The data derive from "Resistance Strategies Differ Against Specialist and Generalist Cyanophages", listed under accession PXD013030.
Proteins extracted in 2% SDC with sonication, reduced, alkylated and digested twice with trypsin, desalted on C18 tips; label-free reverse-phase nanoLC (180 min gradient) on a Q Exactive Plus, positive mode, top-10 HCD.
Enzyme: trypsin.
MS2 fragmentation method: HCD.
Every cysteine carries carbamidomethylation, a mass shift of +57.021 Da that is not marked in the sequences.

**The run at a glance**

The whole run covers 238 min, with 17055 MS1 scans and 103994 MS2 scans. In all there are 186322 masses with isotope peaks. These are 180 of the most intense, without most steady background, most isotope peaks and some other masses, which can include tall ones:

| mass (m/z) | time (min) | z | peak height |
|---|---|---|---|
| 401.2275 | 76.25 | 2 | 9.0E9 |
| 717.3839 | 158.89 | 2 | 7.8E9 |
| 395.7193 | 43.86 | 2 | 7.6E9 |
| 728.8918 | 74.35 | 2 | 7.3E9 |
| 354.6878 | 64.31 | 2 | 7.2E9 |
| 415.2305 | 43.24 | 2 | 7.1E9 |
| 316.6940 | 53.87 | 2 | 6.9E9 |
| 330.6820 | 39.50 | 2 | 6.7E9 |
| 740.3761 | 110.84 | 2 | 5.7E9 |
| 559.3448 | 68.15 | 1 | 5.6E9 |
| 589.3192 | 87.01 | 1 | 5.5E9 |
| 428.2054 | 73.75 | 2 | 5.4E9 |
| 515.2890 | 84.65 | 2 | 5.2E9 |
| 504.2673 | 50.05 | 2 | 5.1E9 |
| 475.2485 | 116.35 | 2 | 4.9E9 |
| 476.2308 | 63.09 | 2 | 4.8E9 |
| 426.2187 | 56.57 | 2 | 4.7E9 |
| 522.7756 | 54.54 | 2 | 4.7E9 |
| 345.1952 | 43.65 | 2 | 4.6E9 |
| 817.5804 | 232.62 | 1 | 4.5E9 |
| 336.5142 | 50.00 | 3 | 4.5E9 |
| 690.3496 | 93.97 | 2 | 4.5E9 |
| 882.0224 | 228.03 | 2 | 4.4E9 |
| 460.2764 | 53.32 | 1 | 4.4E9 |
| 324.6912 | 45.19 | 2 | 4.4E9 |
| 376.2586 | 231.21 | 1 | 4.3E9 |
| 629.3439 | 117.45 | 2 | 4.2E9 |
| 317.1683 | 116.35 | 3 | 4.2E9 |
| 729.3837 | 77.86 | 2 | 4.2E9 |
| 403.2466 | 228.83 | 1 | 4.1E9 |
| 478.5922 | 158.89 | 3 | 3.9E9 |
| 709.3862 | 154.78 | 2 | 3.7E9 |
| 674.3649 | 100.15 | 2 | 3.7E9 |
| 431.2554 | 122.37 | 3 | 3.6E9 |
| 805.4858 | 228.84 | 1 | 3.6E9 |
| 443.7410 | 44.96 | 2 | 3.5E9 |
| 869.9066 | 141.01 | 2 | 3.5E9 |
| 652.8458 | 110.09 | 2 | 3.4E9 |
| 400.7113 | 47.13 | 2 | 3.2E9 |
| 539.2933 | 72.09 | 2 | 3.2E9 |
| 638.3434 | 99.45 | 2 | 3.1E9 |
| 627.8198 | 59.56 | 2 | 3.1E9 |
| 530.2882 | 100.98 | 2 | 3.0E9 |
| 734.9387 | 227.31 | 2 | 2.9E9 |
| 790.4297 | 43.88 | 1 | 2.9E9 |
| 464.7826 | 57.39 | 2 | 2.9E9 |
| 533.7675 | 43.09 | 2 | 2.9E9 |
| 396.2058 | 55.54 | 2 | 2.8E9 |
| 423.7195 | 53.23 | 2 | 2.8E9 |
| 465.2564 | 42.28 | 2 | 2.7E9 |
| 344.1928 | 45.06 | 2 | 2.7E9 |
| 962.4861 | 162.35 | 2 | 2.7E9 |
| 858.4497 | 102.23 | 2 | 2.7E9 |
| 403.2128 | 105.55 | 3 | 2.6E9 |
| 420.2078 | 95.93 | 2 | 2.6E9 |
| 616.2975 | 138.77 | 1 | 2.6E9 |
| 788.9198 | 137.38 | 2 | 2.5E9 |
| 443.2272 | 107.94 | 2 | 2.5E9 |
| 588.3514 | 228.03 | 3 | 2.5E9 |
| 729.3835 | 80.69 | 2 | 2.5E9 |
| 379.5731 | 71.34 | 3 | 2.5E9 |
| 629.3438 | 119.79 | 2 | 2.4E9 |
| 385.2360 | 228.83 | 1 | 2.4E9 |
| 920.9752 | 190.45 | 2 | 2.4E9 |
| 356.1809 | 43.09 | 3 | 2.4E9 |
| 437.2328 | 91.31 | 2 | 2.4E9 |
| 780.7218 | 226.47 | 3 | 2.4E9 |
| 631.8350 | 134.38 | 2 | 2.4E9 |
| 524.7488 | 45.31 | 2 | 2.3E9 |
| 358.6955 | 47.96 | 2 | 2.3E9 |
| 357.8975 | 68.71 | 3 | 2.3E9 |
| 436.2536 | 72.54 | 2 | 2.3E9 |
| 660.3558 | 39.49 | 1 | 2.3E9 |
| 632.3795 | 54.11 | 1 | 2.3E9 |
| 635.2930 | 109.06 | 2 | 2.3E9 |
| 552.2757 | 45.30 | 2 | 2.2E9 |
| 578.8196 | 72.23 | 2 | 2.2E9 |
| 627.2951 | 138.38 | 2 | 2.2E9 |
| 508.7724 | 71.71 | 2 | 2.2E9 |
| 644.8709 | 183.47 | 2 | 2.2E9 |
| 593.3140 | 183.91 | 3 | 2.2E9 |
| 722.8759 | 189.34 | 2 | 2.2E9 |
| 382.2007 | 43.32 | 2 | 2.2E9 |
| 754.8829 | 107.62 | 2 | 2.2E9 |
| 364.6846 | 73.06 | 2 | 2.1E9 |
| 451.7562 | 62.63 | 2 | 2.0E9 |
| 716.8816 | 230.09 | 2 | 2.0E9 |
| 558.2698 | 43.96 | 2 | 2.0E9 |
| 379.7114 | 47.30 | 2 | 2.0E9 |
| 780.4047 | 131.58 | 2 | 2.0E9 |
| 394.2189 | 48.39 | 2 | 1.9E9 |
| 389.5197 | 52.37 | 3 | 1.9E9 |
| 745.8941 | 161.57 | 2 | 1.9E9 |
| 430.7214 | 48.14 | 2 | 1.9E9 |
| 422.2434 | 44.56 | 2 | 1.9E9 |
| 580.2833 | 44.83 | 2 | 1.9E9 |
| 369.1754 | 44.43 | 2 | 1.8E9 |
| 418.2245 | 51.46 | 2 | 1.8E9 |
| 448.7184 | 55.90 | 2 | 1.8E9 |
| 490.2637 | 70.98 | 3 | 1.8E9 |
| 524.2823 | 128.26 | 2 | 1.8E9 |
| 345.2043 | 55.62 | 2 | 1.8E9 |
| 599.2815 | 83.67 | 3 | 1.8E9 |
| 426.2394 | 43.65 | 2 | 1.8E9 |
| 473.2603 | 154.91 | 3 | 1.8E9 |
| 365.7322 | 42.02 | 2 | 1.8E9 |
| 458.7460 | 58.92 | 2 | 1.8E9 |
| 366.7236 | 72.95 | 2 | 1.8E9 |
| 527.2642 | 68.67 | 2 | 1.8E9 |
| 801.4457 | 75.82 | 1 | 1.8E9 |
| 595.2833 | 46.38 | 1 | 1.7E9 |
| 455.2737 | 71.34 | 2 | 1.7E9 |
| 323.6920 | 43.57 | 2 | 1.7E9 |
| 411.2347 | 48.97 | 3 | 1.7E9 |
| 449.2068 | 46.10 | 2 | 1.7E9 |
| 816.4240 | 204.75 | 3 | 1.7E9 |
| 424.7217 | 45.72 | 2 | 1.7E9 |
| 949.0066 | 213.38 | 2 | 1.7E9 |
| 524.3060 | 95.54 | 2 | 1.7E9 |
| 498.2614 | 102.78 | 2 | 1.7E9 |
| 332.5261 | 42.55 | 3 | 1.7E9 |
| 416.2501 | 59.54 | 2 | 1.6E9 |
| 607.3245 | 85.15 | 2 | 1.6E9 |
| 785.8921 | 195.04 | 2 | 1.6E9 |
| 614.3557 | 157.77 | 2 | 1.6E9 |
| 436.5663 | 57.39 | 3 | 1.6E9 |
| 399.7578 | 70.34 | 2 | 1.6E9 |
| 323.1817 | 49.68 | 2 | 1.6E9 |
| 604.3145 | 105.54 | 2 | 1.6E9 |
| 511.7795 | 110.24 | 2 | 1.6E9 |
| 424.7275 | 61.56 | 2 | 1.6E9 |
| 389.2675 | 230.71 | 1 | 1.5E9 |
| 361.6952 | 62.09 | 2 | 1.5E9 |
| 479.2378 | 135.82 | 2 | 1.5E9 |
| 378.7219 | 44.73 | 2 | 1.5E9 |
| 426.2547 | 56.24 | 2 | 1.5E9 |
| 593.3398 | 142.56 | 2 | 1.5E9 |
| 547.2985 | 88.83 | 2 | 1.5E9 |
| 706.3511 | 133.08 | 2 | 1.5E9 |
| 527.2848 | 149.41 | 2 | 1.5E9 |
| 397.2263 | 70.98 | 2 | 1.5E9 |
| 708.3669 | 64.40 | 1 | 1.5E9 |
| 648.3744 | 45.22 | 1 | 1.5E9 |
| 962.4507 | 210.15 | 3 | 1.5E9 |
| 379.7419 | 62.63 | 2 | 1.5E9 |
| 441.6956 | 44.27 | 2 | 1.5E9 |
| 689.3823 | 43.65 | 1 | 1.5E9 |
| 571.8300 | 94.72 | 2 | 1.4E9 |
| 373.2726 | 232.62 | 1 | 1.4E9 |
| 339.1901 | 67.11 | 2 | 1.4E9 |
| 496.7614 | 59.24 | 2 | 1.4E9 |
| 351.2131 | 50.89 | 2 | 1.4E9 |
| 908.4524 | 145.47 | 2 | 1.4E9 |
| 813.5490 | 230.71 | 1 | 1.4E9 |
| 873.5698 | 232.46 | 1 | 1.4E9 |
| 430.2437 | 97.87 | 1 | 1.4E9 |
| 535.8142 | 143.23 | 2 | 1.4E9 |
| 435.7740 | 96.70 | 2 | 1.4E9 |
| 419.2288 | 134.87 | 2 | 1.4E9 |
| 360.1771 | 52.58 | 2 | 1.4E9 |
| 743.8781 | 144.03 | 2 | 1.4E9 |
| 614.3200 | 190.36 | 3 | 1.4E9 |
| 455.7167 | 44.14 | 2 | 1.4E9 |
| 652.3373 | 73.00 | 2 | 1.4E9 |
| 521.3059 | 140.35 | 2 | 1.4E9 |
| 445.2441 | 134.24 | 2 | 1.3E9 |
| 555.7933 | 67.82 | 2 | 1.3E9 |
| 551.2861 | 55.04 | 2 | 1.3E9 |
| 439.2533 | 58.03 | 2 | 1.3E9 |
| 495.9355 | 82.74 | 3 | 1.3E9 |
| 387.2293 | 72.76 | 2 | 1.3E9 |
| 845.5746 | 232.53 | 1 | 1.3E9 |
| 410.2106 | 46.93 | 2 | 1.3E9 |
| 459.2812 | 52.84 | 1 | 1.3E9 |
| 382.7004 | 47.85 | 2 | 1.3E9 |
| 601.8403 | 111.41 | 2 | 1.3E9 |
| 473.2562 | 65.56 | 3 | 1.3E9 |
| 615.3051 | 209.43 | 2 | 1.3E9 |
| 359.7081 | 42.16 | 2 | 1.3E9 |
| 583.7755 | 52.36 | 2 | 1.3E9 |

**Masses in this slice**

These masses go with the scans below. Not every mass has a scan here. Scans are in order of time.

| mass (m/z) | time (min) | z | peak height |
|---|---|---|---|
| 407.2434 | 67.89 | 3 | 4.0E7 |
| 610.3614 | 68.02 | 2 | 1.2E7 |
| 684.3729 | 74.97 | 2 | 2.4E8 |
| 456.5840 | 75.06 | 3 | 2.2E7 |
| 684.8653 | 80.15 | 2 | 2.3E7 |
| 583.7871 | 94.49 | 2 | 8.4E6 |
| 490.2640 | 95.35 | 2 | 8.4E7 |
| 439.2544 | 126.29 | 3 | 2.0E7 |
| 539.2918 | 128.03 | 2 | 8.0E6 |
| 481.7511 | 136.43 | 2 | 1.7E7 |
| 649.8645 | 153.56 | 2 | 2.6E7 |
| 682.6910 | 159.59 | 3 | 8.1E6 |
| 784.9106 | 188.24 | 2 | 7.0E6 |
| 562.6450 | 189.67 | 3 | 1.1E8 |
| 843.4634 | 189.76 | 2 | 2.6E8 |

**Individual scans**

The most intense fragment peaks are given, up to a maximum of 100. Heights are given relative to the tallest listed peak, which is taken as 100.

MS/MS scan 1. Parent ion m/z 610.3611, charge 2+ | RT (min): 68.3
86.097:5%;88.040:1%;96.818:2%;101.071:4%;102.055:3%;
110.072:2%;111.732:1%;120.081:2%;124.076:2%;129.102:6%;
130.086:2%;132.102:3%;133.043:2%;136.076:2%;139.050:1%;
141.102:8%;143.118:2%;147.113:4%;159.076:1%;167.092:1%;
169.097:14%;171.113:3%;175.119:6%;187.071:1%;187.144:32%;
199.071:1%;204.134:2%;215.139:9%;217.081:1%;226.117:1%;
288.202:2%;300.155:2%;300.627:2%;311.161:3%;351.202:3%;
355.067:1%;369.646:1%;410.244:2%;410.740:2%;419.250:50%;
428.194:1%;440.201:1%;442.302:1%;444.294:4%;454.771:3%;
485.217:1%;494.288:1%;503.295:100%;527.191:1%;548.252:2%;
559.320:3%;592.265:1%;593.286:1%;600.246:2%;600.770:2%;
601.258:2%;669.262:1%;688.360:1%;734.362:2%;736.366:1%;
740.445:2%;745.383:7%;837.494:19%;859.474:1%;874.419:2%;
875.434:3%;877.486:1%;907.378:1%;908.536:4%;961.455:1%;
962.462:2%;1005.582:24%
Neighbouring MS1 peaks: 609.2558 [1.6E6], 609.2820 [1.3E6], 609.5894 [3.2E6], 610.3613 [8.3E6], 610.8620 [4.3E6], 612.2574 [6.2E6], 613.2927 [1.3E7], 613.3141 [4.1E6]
Assignment: TIPAPPRPTAAK
P(correct): 0.90
Assigned peaks: 147.113: y1 | 740.445: y7 | 837.494: y8 | 419.250: y8++ | 908.536: y9 | 454.771: y9++ | 1005.582: y10 | 503.295: y10++ | 215.139: b2 | 129.102: y1-H2O | 130.086: y1-NH3 | 410.244: y8-H2O++ | 410.740: y8-NH3++ | 494.288: y10-H2O++ | 559.320: b6-H2O | 187.144: a2 | 141.102: internal PA-CO | 169.097: internal PA | 86.097: immonium L/I

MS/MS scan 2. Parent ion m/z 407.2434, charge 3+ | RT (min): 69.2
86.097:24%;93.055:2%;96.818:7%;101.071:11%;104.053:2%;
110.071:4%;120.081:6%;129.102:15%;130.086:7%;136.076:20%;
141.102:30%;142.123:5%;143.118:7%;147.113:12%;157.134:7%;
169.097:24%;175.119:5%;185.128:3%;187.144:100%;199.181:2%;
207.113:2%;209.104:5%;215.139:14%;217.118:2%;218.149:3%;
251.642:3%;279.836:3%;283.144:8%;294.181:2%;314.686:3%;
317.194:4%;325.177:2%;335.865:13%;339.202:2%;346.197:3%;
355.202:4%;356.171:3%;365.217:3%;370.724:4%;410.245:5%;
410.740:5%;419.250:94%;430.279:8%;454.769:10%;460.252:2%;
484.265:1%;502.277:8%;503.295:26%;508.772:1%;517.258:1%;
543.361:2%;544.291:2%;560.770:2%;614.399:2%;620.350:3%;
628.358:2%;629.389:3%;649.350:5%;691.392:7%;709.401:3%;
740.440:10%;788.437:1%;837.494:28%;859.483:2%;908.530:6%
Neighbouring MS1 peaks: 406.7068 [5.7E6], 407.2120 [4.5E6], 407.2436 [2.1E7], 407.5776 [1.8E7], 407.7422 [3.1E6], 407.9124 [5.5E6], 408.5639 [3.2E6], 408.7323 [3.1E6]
Same neutral mass as scan 1, at another charge. The peaks in common include that scan's b2, y1, y7, y8, y8++, y9, y9++ and y10++.
Assignment: TIPAPPRPTAAK
P(correct): 0.99
Assigned peaks: 147.113: y1 | 218.149: y2 | 740.440: y7 | 370.724: y7++ | 837.494: y8 | 419.250: y8++ | 908.530: y9 | 454.769: y9++ | 503.295: y10++ | 335.865: y10+++ | 215.139: b2 | 129.102: y1-H2O | 130.086: y1-NH3 | 410.245: y8-H2O++ | 410.740: y8-NH3++ | 294.181: b3-H2O | 365.217: b4-H2O | 187.144: a2 | 141.102: internal PA-CO | 169.097: internal PA | 620.350: internal PPRPTA | 86.097: immonium L/I

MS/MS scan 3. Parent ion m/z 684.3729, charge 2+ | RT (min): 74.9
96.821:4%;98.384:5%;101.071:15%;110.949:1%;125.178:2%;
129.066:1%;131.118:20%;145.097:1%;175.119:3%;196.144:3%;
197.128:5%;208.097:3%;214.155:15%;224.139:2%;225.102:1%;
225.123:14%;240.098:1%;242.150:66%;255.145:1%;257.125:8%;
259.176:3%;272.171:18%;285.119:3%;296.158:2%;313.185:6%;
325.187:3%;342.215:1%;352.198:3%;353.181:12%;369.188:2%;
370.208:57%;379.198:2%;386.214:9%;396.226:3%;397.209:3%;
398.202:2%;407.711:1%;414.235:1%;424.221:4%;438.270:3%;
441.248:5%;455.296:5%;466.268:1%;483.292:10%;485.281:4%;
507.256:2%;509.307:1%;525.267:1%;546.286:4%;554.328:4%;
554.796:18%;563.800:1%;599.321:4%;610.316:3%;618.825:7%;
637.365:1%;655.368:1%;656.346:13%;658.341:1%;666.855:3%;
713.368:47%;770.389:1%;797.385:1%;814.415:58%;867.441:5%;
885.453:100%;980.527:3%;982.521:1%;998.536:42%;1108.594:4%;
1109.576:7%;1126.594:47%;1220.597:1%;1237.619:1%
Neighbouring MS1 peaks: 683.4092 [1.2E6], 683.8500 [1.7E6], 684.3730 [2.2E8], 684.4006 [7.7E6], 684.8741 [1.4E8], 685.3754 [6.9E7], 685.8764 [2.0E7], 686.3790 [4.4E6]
Assignment: LQQIATGGNVNPR
P(correct): 0.99
Assigned peaks: 175.119: y1 | 272.171: y2 | 386.214: y3 | 485.281: y4 | 599.321: y5 | 656.346: y6 | 713.368: y7 | 814.415: y8 | 407.711: y8++ | 885.453: y9 | 998.536: y10 | 1126.594: y11 | 563.800: y11++ | 242.150: b2 | 370.208: b3 | 483.292: b4 | 554.328: b5 | 982.521: b10 | 255.145: y2-NH3 | 369.188: y3-NH3 | 797.385: y8-NH3 | 867.441: y9-H2O | 980.527: y10-H2O | 1108.594: y11-H2O | 1109.576: y11-NH3 | 554.796: y11-H2O++ | 1237.619: y12-NH3 | 618.825: y12-H2O++ | 224.139: b2-H2O | 225.123: b2-NH3 | 352.198: b3-H2O | 353.181: b3-NH3 | 466.268: b4-NH3 | 637.365: b6-H2O | 214.155: a2 | 342.215: a3 | 455.296: a4 | 257.125: internal QQ | 313.185: internal QIA | 414.235: internal QIAT | 441.248: internal QQIA | 101.071: immonium Q

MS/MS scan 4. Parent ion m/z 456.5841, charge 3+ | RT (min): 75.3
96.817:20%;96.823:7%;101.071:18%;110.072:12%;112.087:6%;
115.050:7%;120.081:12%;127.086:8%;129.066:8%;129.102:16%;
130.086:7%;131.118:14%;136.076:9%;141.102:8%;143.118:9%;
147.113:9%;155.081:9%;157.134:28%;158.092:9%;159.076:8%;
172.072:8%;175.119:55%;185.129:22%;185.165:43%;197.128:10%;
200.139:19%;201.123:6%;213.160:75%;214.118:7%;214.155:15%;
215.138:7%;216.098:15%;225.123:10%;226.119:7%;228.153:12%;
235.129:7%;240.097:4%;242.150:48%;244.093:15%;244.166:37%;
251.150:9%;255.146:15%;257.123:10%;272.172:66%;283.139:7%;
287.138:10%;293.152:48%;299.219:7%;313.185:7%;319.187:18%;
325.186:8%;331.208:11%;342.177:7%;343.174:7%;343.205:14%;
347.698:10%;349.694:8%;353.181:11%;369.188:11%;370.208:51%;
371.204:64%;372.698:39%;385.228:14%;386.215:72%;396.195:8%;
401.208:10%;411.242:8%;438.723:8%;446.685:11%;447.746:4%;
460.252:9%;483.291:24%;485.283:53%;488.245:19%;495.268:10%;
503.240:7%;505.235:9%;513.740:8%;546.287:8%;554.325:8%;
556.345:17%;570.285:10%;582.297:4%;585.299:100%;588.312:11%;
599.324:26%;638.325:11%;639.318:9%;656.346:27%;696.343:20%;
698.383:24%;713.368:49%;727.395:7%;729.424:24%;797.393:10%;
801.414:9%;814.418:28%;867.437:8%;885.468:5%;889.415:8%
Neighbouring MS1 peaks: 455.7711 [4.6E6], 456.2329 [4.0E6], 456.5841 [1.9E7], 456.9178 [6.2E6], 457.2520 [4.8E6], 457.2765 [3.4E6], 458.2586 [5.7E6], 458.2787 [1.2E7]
The same neutral mass as scan 3, in a different charge state and at about the same time. Recurring here: that scan's y1, y2, y3, y4, y5, y6, y7 and y8.
Assignment: LQQIATGGNVNPR
P(correct): 0.99
Assigned peaks: 175.119: y1 | 272.172: y2 | 386.215: y3 | 485.283: y4 | 599.324: y5 | 656.346: y6 | 713.368: y7 | 814.418: y8 | 242.150: b2 | 370.208: b3 | 483.291: b4 | 554.325: b5 | 158.092: y1-NH3 | 255.146: y2-NH3 | 369.188: y3-NH3 | 582.297: y5-NH3 | 639.318: y6-NH3 | 696.343: y7-NH3 | 797.393: y8-NH3 | 867.437: y9-H2O | 225.123: b2-NH3 | 353.181: b3-NH3 | 214.155: a2 | 216.098: internal TGG | 313.185: internal QIA | 101.071: immonium Q | 112.087: immonium R-NH3

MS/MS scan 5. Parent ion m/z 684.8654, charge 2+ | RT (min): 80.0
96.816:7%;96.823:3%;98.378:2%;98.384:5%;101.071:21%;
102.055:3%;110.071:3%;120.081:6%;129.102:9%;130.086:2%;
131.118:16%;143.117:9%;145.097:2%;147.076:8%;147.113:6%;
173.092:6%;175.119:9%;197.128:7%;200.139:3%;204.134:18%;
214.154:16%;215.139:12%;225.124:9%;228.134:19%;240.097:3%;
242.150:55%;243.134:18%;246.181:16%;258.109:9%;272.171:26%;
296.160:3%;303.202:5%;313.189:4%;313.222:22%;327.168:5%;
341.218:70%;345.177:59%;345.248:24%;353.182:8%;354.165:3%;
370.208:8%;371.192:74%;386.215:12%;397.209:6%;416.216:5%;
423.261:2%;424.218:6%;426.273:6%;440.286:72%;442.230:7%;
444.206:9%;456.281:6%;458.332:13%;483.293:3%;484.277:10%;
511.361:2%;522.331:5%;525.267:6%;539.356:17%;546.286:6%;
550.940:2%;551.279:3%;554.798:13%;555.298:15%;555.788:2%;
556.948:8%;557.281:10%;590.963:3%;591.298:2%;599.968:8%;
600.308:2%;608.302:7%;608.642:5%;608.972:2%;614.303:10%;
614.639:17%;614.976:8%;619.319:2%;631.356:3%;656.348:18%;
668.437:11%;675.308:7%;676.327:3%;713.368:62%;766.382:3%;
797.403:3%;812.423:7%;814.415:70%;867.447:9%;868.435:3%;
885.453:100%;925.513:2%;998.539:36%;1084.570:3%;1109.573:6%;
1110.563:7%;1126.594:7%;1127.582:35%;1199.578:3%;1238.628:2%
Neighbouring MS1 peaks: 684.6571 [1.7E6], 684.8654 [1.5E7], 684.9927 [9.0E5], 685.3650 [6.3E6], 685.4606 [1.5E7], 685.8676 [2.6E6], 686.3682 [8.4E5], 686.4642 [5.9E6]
Against scan 3, the neutral mass is about 0.99 Da heavier. Shared peaks include scan 3's y1, y2, y3, y6, y7, y8, y9 and y10. Shifted by that mass: that scan's b3 to 371.192, b4 to 484.277, y11 to 1127.582.
Assignment: LQQ[Deamidated]IATGGNVNPR
P(correct): 0.98
Assigned peaks: 175.119: y1 | 272.171: y2 | 386.215: y3 | 656.348: y6 | 713.368: y7 | 814.415: y8 | 885.453: y9 | 998.539: y10 | 1127.582: y11 | 242.150: b2 | 371.192: b3 | 484.277: b4 | 867.447: y9-H2O | 1109.573: y11-H2O | 1110.563: y11-NH3 | 619.319: y12-H2O++ | 225.124: b2-NH3 | 353.182: b3-H2O | 354.165: b3-NH3 | 214.154: a2 | 456.281: a4 | 145.097: internal AT-CO | 173.092: internal AT | 215.139: internal Q[Deamidated]I-CO | 243.134: internal Q[Deamidated]I | 258.109: internal QQ[Deamidated] | 442.230: internal QQ[Deamidated]IA | 101.071: immonium Q

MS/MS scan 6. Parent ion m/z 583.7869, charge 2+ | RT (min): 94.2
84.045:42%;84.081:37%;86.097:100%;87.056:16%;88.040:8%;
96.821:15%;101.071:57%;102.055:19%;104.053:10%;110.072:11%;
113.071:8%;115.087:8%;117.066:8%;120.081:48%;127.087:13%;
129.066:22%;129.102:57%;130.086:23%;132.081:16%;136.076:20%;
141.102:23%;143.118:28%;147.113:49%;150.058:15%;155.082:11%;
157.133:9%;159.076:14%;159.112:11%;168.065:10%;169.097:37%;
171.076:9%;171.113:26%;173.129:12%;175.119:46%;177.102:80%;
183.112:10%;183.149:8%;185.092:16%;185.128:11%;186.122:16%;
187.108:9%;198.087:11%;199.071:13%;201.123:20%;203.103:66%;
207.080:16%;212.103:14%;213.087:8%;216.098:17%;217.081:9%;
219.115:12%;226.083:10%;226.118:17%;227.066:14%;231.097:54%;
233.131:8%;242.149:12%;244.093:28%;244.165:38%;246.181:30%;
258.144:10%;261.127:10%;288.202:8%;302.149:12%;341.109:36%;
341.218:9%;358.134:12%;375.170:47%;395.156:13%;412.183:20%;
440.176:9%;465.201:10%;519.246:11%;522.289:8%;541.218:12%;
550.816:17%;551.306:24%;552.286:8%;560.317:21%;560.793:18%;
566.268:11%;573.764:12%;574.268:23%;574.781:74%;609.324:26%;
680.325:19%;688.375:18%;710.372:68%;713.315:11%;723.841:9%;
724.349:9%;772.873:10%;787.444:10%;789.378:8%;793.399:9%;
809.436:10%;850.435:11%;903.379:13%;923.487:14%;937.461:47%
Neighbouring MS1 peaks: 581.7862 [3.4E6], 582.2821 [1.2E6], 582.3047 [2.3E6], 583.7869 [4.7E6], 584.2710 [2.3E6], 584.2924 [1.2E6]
Assignment: QDNVTSFEVK
P(correct): 0.99
Assigned peaks: 147.113: y1 | 246.181: y2 | 522.289: y4 | 609.324: y5 | 710.372: y6 | 809.436: y7 | 923.487: y8 | 244.093: b2 | 358.134: b3 | 129.102: y1-H2O | 130.086: y1-NH3 | 226.083: b2-H2O | 227.066: b2-NH3 | 341.109: b3-NH3 | 440.176: b4-NH3 | 903.379: b8-H2O | 101.071: a1 | 216.098: a2 | 574.781: precursor-H2O++ | 465.201: internal TSFE | 84.045: immonium E-H2O | 84.081: immonium K-NH3 | 87.056: immonium N | 88.040: immonium D | 102.055: immonium E | 120.081: immonium F

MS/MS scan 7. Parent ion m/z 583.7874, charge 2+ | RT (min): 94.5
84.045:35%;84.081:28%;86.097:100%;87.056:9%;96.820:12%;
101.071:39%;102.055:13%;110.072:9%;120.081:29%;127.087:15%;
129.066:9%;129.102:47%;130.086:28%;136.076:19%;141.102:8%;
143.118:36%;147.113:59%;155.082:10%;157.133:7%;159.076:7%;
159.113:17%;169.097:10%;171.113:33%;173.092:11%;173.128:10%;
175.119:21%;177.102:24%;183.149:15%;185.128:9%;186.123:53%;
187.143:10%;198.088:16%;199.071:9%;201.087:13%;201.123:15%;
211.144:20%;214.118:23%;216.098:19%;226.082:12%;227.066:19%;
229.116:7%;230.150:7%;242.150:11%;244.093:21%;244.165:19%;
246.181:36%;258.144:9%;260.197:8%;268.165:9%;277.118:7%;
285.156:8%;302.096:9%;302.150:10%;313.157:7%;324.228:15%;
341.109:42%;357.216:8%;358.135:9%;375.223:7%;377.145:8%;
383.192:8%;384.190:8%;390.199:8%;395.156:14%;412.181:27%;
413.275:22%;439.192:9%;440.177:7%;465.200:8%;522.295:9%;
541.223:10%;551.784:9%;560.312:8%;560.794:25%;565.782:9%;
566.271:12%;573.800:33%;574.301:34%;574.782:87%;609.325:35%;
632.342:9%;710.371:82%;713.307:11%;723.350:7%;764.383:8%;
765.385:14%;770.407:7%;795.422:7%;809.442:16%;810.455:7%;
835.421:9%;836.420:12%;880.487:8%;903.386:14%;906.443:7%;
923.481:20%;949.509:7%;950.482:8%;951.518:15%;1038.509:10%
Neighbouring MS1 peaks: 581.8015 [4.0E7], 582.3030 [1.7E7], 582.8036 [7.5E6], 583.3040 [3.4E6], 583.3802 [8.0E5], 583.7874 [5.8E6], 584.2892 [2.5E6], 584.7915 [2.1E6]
Same precursor as scan 6 and at about the same time. The peaks in common include that scan's b3, y1, y2, y4, y5, y6, y7 and y8.
Assignment: QDNVTSFEVK
P(correct): 0.99
Assigned peaks: 147.113: y1 | 246.181: y2 | 375.223: y3 | 522.295: y4 | 609.325: y5 | 710.371: y6 | 809.442: y7 | 923.481: y8 | 1038.509: y9 | 244.093: b2 | 358.135: b3 | 129.102: y1-H2O | 130.086: y1-NH3 | 357.216: y3-H2O | 226.082: b2-H2O | 227.066: b2-NH3 | 341.109: b3-NH3 | 439.192: b4-H2O | 440.177: b4-NH3 | 541.223: b5-NH3 | 903.386: b8-H2O | 101.071: a1 | 216.098: a2 | 574.782: precursor-H2O++ | 465.200: internal TSFE | 84.045: immonium E-H2O | 84.081: immonium K-NH3 | 87.056: immonium N | 102.055: immonium E | 120.081: immonium F

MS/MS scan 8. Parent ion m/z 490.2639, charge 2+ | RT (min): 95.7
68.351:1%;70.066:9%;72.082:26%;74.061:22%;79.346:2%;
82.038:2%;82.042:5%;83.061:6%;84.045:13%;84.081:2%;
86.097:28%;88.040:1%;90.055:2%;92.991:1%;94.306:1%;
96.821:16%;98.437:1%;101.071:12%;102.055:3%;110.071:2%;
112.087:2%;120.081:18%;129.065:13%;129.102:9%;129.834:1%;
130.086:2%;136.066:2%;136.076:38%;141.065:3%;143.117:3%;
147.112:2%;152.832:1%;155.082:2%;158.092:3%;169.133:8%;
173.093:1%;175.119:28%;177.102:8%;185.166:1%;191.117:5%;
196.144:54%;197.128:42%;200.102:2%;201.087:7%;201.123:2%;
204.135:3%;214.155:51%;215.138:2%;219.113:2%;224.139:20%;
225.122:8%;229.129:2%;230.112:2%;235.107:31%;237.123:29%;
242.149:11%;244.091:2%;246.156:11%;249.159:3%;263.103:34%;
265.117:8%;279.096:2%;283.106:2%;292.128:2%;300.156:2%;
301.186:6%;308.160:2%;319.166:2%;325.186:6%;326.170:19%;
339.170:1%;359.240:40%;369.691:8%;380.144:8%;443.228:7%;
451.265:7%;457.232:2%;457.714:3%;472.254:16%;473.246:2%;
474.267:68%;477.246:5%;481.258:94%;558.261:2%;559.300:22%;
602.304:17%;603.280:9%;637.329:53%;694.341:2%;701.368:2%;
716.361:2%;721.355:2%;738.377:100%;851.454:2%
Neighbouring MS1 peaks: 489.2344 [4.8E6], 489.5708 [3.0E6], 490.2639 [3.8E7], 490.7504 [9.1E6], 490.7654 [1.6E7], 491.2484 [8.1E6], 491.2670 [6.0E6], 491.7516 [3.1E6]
Assignment: QITYDLAR
P(correct): 0.99
Assigned peaks: 175.119: y1 | 246.156: y2 | 359.240: y3 | 474.267: y4 | 637.329: y5 | 319.166: y5++ | 738.377: y6 | 369.691: y6++ | 851.454: y7 | 242.149: b2 | 158.092: y1-NH3 | 229.129: y2-NH3 | 721.355: y6-NH3 | 224.139: b2-H2O | 225.122: b2-NH3 | 325.186: b3-H2O | 326.170: b3-NH3 | 603.280: b5-H2O | 716.361: b6-H2O | 101.071: a1 | 214.155: a2 | 481.258: precursor-H2O++ | 197.128: internal IT-H2O | 215.138: internal IT | 237.123: internal TY-CO | 265.117: internal TY | 279.096: internal YD | 300.156: internal DLA | 380.144: internal TYD | 74.061: immonium T | 84.045: immonium Q-NH3 | 86.097: immonium L/I | 88.040: immonium D | 112.087: immonium R-NH3 | 136.076: immonium Y

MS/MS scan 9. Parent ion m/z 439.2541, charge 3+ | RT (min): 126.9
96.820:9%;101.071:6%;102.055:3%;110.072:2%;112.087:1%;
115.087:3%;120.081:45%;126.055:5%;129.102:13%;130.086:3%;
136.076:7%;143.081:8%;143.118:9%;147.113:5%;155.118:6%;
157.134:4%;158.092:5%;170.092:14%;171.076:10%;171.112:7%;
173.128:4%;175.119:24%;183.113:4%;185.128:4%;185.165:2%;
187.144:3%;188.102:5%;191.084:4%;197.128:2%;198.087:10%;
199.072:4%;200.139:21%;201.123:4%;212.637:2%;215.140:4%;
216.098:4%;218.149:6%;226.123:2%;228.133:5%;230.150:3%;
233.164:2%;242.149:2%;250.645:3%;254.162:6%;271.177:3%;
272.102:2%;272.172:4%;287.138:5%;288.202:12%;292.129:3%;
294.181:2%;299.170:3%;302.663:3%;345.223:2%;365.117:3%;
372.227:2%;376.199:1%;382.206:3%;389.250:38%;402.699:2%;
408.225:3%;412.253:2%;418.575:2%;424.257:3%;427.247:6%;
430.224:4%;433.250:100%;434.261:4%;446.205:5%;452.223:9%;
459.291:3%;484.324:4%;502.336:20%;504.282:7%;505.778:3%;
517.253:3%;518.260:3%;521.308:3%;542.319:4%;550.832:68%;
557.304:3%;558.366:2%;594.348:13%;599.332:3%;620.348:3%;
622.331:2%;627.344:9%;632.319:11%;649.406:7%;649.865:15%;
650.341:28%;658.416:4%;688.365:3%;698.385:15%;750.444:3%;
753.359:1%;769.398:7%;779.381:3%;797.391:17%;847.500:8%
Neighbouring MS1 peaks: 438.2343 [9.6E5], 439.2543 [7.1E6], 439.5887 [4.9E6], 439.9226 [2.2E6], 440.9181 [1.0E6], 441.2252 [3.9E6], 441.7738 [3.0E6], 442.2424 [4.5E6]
Assignment: QSPRPTFLTLR
P(correct): 0.99
Assigned peaks: 175.119: y1 | 288.202: y2 | 389.250: y3 | 502.336: y4 | 649.406: y5 | 750.444: y6 | 847.500: y7 | 424.257: y7++ | 550.832: y9++ | 594.348: y10++ | 216.098: b2 | 158.092: y1-NH3 | 271.177: y2-NH3 | 372.227: y3-NH3 | 484.324: y4-H2O | 542.319: y9-NH3++ | 198.087: b2-H2O | 199.072: b2-NH3 | 452.223: b4-NH3 | 226.123: b4-H2O++ | 797.391: b7-NH3 | 505.778: b9-H2O++ | 101.071: a1 | 188.102: a2 | 433.250: precursor-H2O+++ | 187.144: internal LT-CO | 197.128: internal LT-H2O | 215.140: internal LT | 254.162: internal PR | 599.332: internal PRPTF | 112.087: immonium R-NH3 | 120.081: immonium F

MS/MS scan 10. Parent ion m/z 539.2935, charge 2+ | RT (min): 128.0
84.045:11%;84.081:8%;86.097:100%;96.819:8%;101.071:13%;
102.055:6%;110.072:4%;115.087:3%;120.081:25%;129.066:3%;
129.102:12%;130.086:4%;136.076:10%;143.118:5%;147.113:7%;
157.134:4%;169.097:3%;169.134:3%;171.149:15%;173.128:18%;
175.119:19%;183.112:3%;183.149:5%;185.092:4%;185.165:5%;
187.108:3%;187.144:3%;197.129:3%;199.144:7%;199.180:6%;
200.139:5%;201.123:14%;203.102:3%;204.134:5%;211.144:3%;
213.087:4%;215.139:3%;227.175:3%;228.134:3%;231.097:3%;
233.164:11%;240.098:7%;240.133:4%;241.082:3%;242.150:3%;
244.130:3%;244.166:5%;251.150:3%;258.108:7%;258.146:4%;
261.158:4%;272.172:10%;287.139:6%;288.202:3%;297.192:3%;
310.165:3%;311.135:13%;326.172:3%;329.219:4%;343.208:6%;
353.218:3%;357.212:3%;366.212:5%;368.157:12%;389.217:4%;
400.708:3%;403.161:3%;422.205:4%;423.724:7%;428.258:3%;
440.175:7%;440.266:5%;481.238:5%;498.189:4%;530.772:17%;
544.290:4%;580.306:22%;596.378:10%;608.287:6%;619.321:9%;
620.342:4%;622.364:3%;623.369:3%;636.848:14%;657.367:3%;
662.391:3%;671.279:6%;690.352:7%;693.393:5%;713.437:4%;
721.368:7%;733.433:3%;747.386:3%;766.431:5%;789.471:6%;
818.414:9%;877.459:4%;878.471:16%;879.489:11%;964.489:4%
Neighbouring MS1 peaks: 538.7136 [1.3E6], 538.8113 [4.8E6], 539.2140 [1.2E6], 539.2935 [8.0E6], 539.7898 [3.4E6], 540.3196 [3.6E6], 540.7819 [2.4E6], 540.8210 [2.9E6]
Assignment: ISGVLWAM[Oxidation]GK
P(correct): 0.99
Assigned peaks: 147.113: y1 | 204.134: y2 | 422.205: y4 | 608.287: y5 | 721.368: y6 | 877.459: y8 | 964.489: y9 | 201.123: b2 | 258.146: b3 | 357.212: b4 | 129.102: y1-H2O | 130.086: y1-NH3 | 187.108: y2-NH3 | 544.290: y5-CH4SO | 657.367: y6-CH4SO | 183.112: b2-H2O | 240.133: b3-H2O | 173.128: a2 | 329.219: a4 | 530.772: precursor-NH3++ | 244.130: internal SGV | 84.081: immonium K-NH3 | 86.097: immonium L/I
Probably co-isolated: FLQAPAFER, 2+, precursor 539.79. Ions: 175.119: y1 | 261.158: b2 | 389.217: b3 | 619.321: y5 | 690.352: y6 | 818.414: y7

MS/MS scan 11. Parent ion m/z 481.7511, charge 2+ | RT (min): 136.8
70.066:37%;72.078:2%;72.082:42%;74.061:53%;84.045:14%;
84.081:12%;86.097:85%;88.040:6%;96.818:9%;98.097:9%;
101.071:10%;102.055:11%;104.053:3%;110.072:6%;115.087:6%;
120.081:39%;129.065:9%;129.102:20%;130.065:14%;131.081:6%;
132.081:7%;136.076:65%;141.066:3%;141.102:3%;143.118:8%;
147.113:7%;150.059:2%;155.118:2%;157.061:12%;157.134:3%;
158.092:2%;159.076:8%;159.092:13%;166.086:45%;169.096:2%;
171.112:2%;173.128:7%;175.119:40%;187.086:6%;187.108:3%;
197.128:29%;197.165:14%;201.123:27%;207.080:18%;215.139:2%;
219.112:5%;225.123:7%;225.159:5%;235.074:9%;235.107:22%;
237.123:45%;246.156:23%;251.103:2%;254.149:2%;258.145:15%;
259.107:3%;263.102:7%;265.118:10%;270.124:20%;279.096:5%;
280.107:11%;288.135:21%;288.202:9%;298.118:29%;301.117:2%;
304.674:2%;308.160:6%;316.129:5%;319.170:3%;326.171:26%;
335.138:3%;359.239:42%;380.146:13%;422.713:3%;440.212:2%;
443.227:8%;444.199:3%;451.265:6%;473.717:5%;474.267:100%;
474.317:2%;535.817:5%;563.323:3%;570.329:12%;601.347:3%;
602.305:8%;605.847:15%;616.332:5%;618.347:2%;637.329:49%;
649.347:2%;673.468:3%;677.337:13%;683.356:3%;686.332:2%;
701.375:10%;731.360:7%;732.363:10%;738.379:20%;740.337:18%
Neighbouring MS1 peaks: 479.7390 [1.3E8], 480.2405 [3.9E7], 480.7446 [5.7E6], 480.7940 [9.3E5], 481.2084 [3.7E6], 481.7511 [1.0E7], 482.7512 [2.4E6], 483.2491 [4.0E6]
Compared with scan 8, the neutral mass is about 17.03 Da lighter. Recurring here: scan 8's y1, y2, y3, y4, y5, y5++ and y6. Moved by the same mass: that scan's b2 to 225.123.
Assignment: [Gln->pyro-Glu]-QITYDLAR
P(correct): 0.99
Assigned peaks: 175.119: y1 | 246.156: y2 | 359.239: y3 | 474.267: y4 | 637.329: y5 | 319.170: y5++ | 738.379: y6 | 225.123: b2 | 326.171: b3 | 158.092: y1-NH3 | 308.160: b3-H2O | 84.045: a1 | 197.128: a2 | 380.146: internal TYD | 74.061: immonium T | 86.097: immonium L/I | 88.040: immonium D | 101.071: immonium Q | 136.076: immonium Y

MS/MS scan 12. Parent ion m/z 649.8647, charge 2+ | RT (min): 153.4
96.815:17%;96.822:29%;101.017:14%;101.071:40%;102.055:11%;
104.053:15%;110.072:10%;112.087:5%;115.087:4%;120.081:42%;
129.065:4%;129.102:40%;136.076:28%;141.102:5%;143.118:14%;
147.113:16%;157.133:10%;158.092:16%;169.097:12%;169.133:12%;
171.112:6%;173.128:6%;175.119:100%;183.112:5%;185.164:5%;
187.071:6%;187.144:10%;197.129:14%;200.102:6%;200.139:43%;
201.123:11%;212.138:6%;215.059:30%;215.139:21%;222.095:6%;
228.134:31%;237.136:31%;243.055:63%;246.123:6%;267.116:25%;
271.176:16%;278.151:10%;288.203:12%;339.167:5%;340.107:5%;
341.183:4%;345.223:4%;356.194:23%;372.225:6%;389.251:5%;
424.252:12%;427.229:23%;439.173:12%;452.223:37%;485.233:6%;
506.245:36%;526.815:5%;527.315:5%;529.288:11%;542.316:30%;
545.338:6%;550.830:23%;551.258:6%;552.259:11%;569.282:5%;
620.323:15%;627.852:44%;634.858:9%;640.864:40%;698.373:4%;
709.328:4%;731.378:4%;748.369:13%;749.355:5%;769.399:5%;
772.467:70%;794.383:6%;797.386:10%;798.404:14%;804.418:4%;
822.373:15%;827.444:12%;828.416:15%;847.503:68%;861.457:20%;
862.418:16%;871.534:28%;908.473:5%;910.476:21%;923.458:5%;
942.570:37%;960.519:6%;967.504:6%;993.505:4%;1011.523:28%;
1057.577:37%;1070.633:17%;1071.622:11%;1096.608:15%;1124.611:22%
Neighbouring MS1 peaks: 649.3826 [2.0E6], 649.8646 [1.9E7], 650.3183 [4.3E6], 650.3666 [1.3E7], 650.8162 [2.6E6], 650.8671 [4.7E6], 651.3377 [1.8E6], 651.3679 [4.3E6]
Compared with scan 9, the neutral mass is about 17.03 Da lighter. The peaks in common include that scan's y1, y2, y3, y7, y7++ and y9++.
Assignment: [Gln->pyro-Glu]-QSPRPTFLTLR
P(correct): 0.99
Assigned peaks: 175.119: y1 | 288.203: y2 | 389.251: y3 | 847.503: y7 | 424.252: y7++ | 550.830: y9++ | 452.223: b4 | 797.386: b7 | 910.476: b8 | 1011.523: b9 | 1124.611: b10 | 158.092: y1-NH3 | 271.176: y2-NH3 | 372.225: y3-NH3 | 542.316: y9-NH3++ | 993.505: b9-H2O | 769.399: a7 | 1096.608: a10 | 640.864: precursor-H2O++ | 101.071: immonium Q | 112.087: immonium R-NH3 | 120.081: immonium F

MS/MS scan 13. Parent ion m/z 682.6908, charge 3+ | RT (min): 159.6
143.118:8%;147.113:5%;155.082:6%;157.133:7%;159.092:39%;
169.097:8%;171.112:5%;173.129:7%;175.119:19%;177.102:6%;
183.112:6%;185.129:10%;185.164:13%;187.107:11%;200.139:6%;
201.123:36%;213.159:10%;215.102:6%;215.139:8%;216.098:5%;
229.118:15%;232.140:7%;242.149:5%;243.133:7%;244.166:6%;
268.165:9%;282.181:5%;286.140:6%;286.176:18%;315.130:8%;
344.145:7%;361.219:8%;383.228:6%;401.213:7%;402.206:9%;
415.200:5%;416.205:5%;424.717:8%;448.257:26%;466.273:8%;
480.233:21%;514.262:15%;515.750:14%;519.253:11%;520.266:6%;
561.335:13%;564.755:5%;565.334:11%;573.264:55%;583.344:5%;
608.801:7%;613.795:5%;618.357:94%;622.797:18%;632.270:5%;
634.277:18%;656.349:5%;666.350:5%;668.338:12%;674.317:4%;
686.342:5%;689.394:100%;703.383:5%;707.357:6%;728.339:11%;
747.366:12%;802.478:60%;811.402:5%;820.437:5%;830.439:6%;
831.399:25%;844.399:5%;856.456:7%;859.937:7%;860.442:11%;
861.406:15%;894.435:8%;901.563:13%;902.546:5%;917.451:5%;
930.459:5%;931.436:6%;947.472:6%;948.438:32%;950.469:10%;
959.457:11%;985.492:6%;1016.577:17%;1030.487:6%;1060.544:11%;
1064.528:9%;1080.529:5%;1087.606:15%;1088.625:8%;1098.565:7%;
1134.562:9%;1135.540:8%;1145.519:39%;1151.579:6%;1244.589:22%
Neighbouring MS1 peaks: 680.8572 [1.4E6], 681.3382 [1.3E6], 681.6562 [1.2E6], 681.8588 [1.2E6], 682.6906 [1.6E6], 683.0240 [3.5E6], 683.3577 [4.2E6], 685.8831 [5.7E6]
Assignment: LERDPGYQADVIAGISSVR
P(correct): 0.99
Assigned peaks: 175.119: y1 | 361.219: y3 | 448.257: y4 | 561.335: y5 | 618.357: y6 | 689.394: y7 | 802.478: y8 | 1016.577: y10 | 1087.606: y11 | 243.133: b2 | 514.262: b4 | 668.338: b6 | 831.399: b7 | 416.205: b7++ | 959.457: b8 | 480.233: b8++ | 1030.487: b9 | 515.750: b9++ | 1145.519: b10 | 573.264: b10++ | 1244.589: b11 | 622.797: b11++ | 564.755: b10-NH3++ | 613.795: b11-H2O++ | 215.139: a2 | 143.118: internal GI-CO | 155.082: internal PG | 157.133: internal IA-CO | 169.097: internal SV-H2O | 171.112: internal GI | 173.129: internal IS-CO | 183.112: internal IS-H2O | 185.129: internal IA | 185.164: internal VI-CO | 187.107: internal SV | 201.123: internal IS | 213.159: internal VI | 215.102: internal DV | 242.149: internal IAG | 286.140: internal ADV | 315.130: internal QAD | 632.270: internal PGYQAD

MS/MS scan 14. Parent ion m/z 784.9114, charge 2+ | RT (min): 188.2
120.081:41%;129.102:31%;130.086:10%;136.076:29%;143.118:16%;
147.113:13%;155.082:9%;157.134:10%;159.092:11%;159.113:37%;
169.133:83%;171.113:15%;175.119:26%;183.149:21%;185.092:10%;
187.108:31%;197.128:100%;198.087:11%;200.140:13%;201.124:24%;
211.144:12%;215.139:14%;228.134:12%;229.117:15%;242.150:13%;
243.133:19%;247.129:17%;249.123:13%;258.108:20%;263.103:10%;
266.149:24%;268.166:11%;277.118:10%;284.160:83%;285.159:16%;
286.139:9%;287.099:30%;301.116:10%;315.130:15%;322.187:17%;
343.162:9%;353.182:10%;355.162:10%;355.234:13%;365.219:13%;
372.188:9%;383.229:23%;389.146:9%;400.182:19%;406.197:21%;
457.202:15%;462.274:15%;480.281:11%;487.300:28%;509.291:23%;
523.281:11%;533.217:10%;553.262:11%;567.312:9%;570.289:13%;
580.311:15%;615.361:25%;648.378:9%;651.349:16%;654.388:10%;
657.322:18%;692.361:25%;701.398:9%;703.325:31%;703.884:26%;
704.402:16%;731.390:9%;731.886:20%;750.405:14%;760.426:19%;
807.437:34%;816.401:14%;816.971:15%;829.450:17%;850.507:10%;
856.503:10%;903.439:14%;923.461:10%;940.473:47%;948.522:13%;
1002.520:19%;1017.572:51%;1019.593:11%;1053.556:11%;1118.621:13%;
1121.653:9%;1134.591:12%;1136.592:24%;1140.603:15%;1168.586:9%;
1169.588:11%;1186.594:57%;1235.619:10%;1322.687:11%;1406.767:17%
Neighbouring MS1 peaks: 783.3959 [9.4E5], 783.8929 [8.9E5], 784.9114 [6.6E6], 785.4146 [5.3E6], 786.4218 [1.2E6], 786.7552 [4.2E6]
Assignment: SVPVPSVSLGLGNDLD
P(correct): 0.99
Assigned peaks: 247.129: y2 | 533.217: y5 | 703.325: y7 | 816.401: y8 | 903.439: y9 | 1002.520: y10 | 1186.594: y12 | 187.108: b2 | 284.160: b3 | 383.229: b4 | 480.281: b5 | 567.312: b6 | 1322.687: b14 | 229.117: y2-H2O | 1168.586: y12-H2O | 266.149: b3-H2O | 365.219: b4-H2O | 462.274: b5-H2O | 648.378: b7-H2O | 159.113: a2 | 355.234: a4 | 228.134: internal GLG | 287.099: internal GND | 343.162: internal NDL | 400.182: internal LGND | 1169.588: y12-H2O M+1

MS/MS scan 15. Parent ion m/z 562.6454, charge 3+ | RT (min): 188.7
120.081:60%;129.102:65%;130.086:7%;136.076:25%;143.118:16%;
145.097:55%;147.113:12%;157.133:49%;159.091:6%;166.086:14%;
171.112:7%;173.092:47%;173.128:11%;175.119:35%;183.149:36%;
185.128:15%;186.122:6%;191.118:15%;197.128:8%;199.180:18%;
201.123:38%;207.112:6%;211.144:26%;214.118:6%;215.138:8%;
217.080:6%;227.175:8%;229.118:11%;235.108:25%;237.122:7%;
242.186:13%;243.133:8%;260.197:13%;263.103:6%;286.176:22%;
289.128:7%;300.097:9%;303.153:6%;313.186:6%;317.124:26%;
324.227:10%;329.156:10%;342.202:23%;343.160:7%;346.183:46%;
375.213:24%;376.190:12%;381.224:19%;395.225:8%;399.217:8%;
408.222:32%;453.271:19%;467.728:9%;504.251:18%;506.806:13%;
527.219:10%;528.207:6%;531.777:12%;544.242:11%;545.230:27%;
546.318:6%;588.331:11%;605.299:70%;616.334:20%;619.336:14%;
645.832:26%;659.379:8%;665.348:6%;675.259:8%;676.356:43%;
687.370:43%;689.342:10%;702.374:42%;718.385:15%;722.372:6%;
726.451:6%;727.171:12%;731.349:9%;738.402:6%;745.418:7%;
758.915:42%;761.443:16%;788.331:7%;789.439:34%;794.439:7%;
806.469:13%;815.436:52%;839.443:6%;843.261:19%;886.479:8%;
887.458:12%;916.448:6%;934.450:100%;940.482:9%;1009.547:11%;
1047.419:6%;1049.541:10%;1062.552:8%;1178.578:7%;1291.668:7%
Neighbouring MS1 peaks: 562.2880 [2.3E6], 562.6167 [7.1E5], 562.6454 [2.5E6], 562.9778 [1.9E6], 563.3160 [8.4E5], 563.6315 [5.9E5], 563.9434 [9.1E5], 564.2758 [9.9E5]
Assignment: AIPLLEYAPITQNSR
P(correct): 0.99
Assigned peaks: 175.119: y1 | 376.190: y3 | 504.251: y4 | 605.299: y5 | 303.153: y5++ | 718.385: y6 | 815.436: y7 | 408.222: y7++ | 886.479: y8 | 1049.541: y9 | 1178.578: y10 | 1291.668: y11 | 185.128: b2 | 399.217: y7-H2O++ | 157.133: a2 | 324.227: internal IPL | 453.271: internal PLLE | 616.334: internal PLLEY | 687.370: internal PLLEYA | 136.076: immonium Y

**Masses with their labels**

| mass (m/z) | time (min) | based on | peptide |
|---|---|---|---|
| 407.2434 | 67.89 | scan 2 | TIPAPPRPTAAK |
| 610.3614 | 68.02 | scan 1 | TIPAPPRPTAAK |
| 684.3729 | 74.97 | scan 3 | LQQIATGGNVNPR |
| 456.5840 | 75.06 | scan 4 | LQQIATGGNVNPR |
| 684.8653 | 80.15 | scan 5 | LQQ[Deamidated]IATGGNVNPR |
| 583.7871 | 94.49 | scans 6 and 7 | QDNVTSFEVK |
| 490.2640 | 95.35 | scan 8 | QITYDLAR |
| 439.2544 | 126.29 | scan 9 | QSPRPTFLTLR |
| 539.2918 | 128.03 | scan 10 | ISGVLWAM[Oxidation]GK |
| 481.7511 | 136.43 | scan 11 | [Gln->pyro-Glu]-QITYDLAR |
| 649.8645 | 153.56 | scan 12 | [Gln->pyro-Glu]-QSPRPTFLTLR |
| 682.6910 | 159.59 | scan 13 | LERDPGYQADVIAGISSVR |
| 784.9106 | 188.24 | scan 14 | SVPVPSVSLGLGNDLD |
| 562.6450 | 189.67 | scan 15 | AIPLLEYAPITQNSR |
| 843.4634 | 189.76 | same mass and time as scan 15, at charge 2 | AIPLLEYAPITQNSR |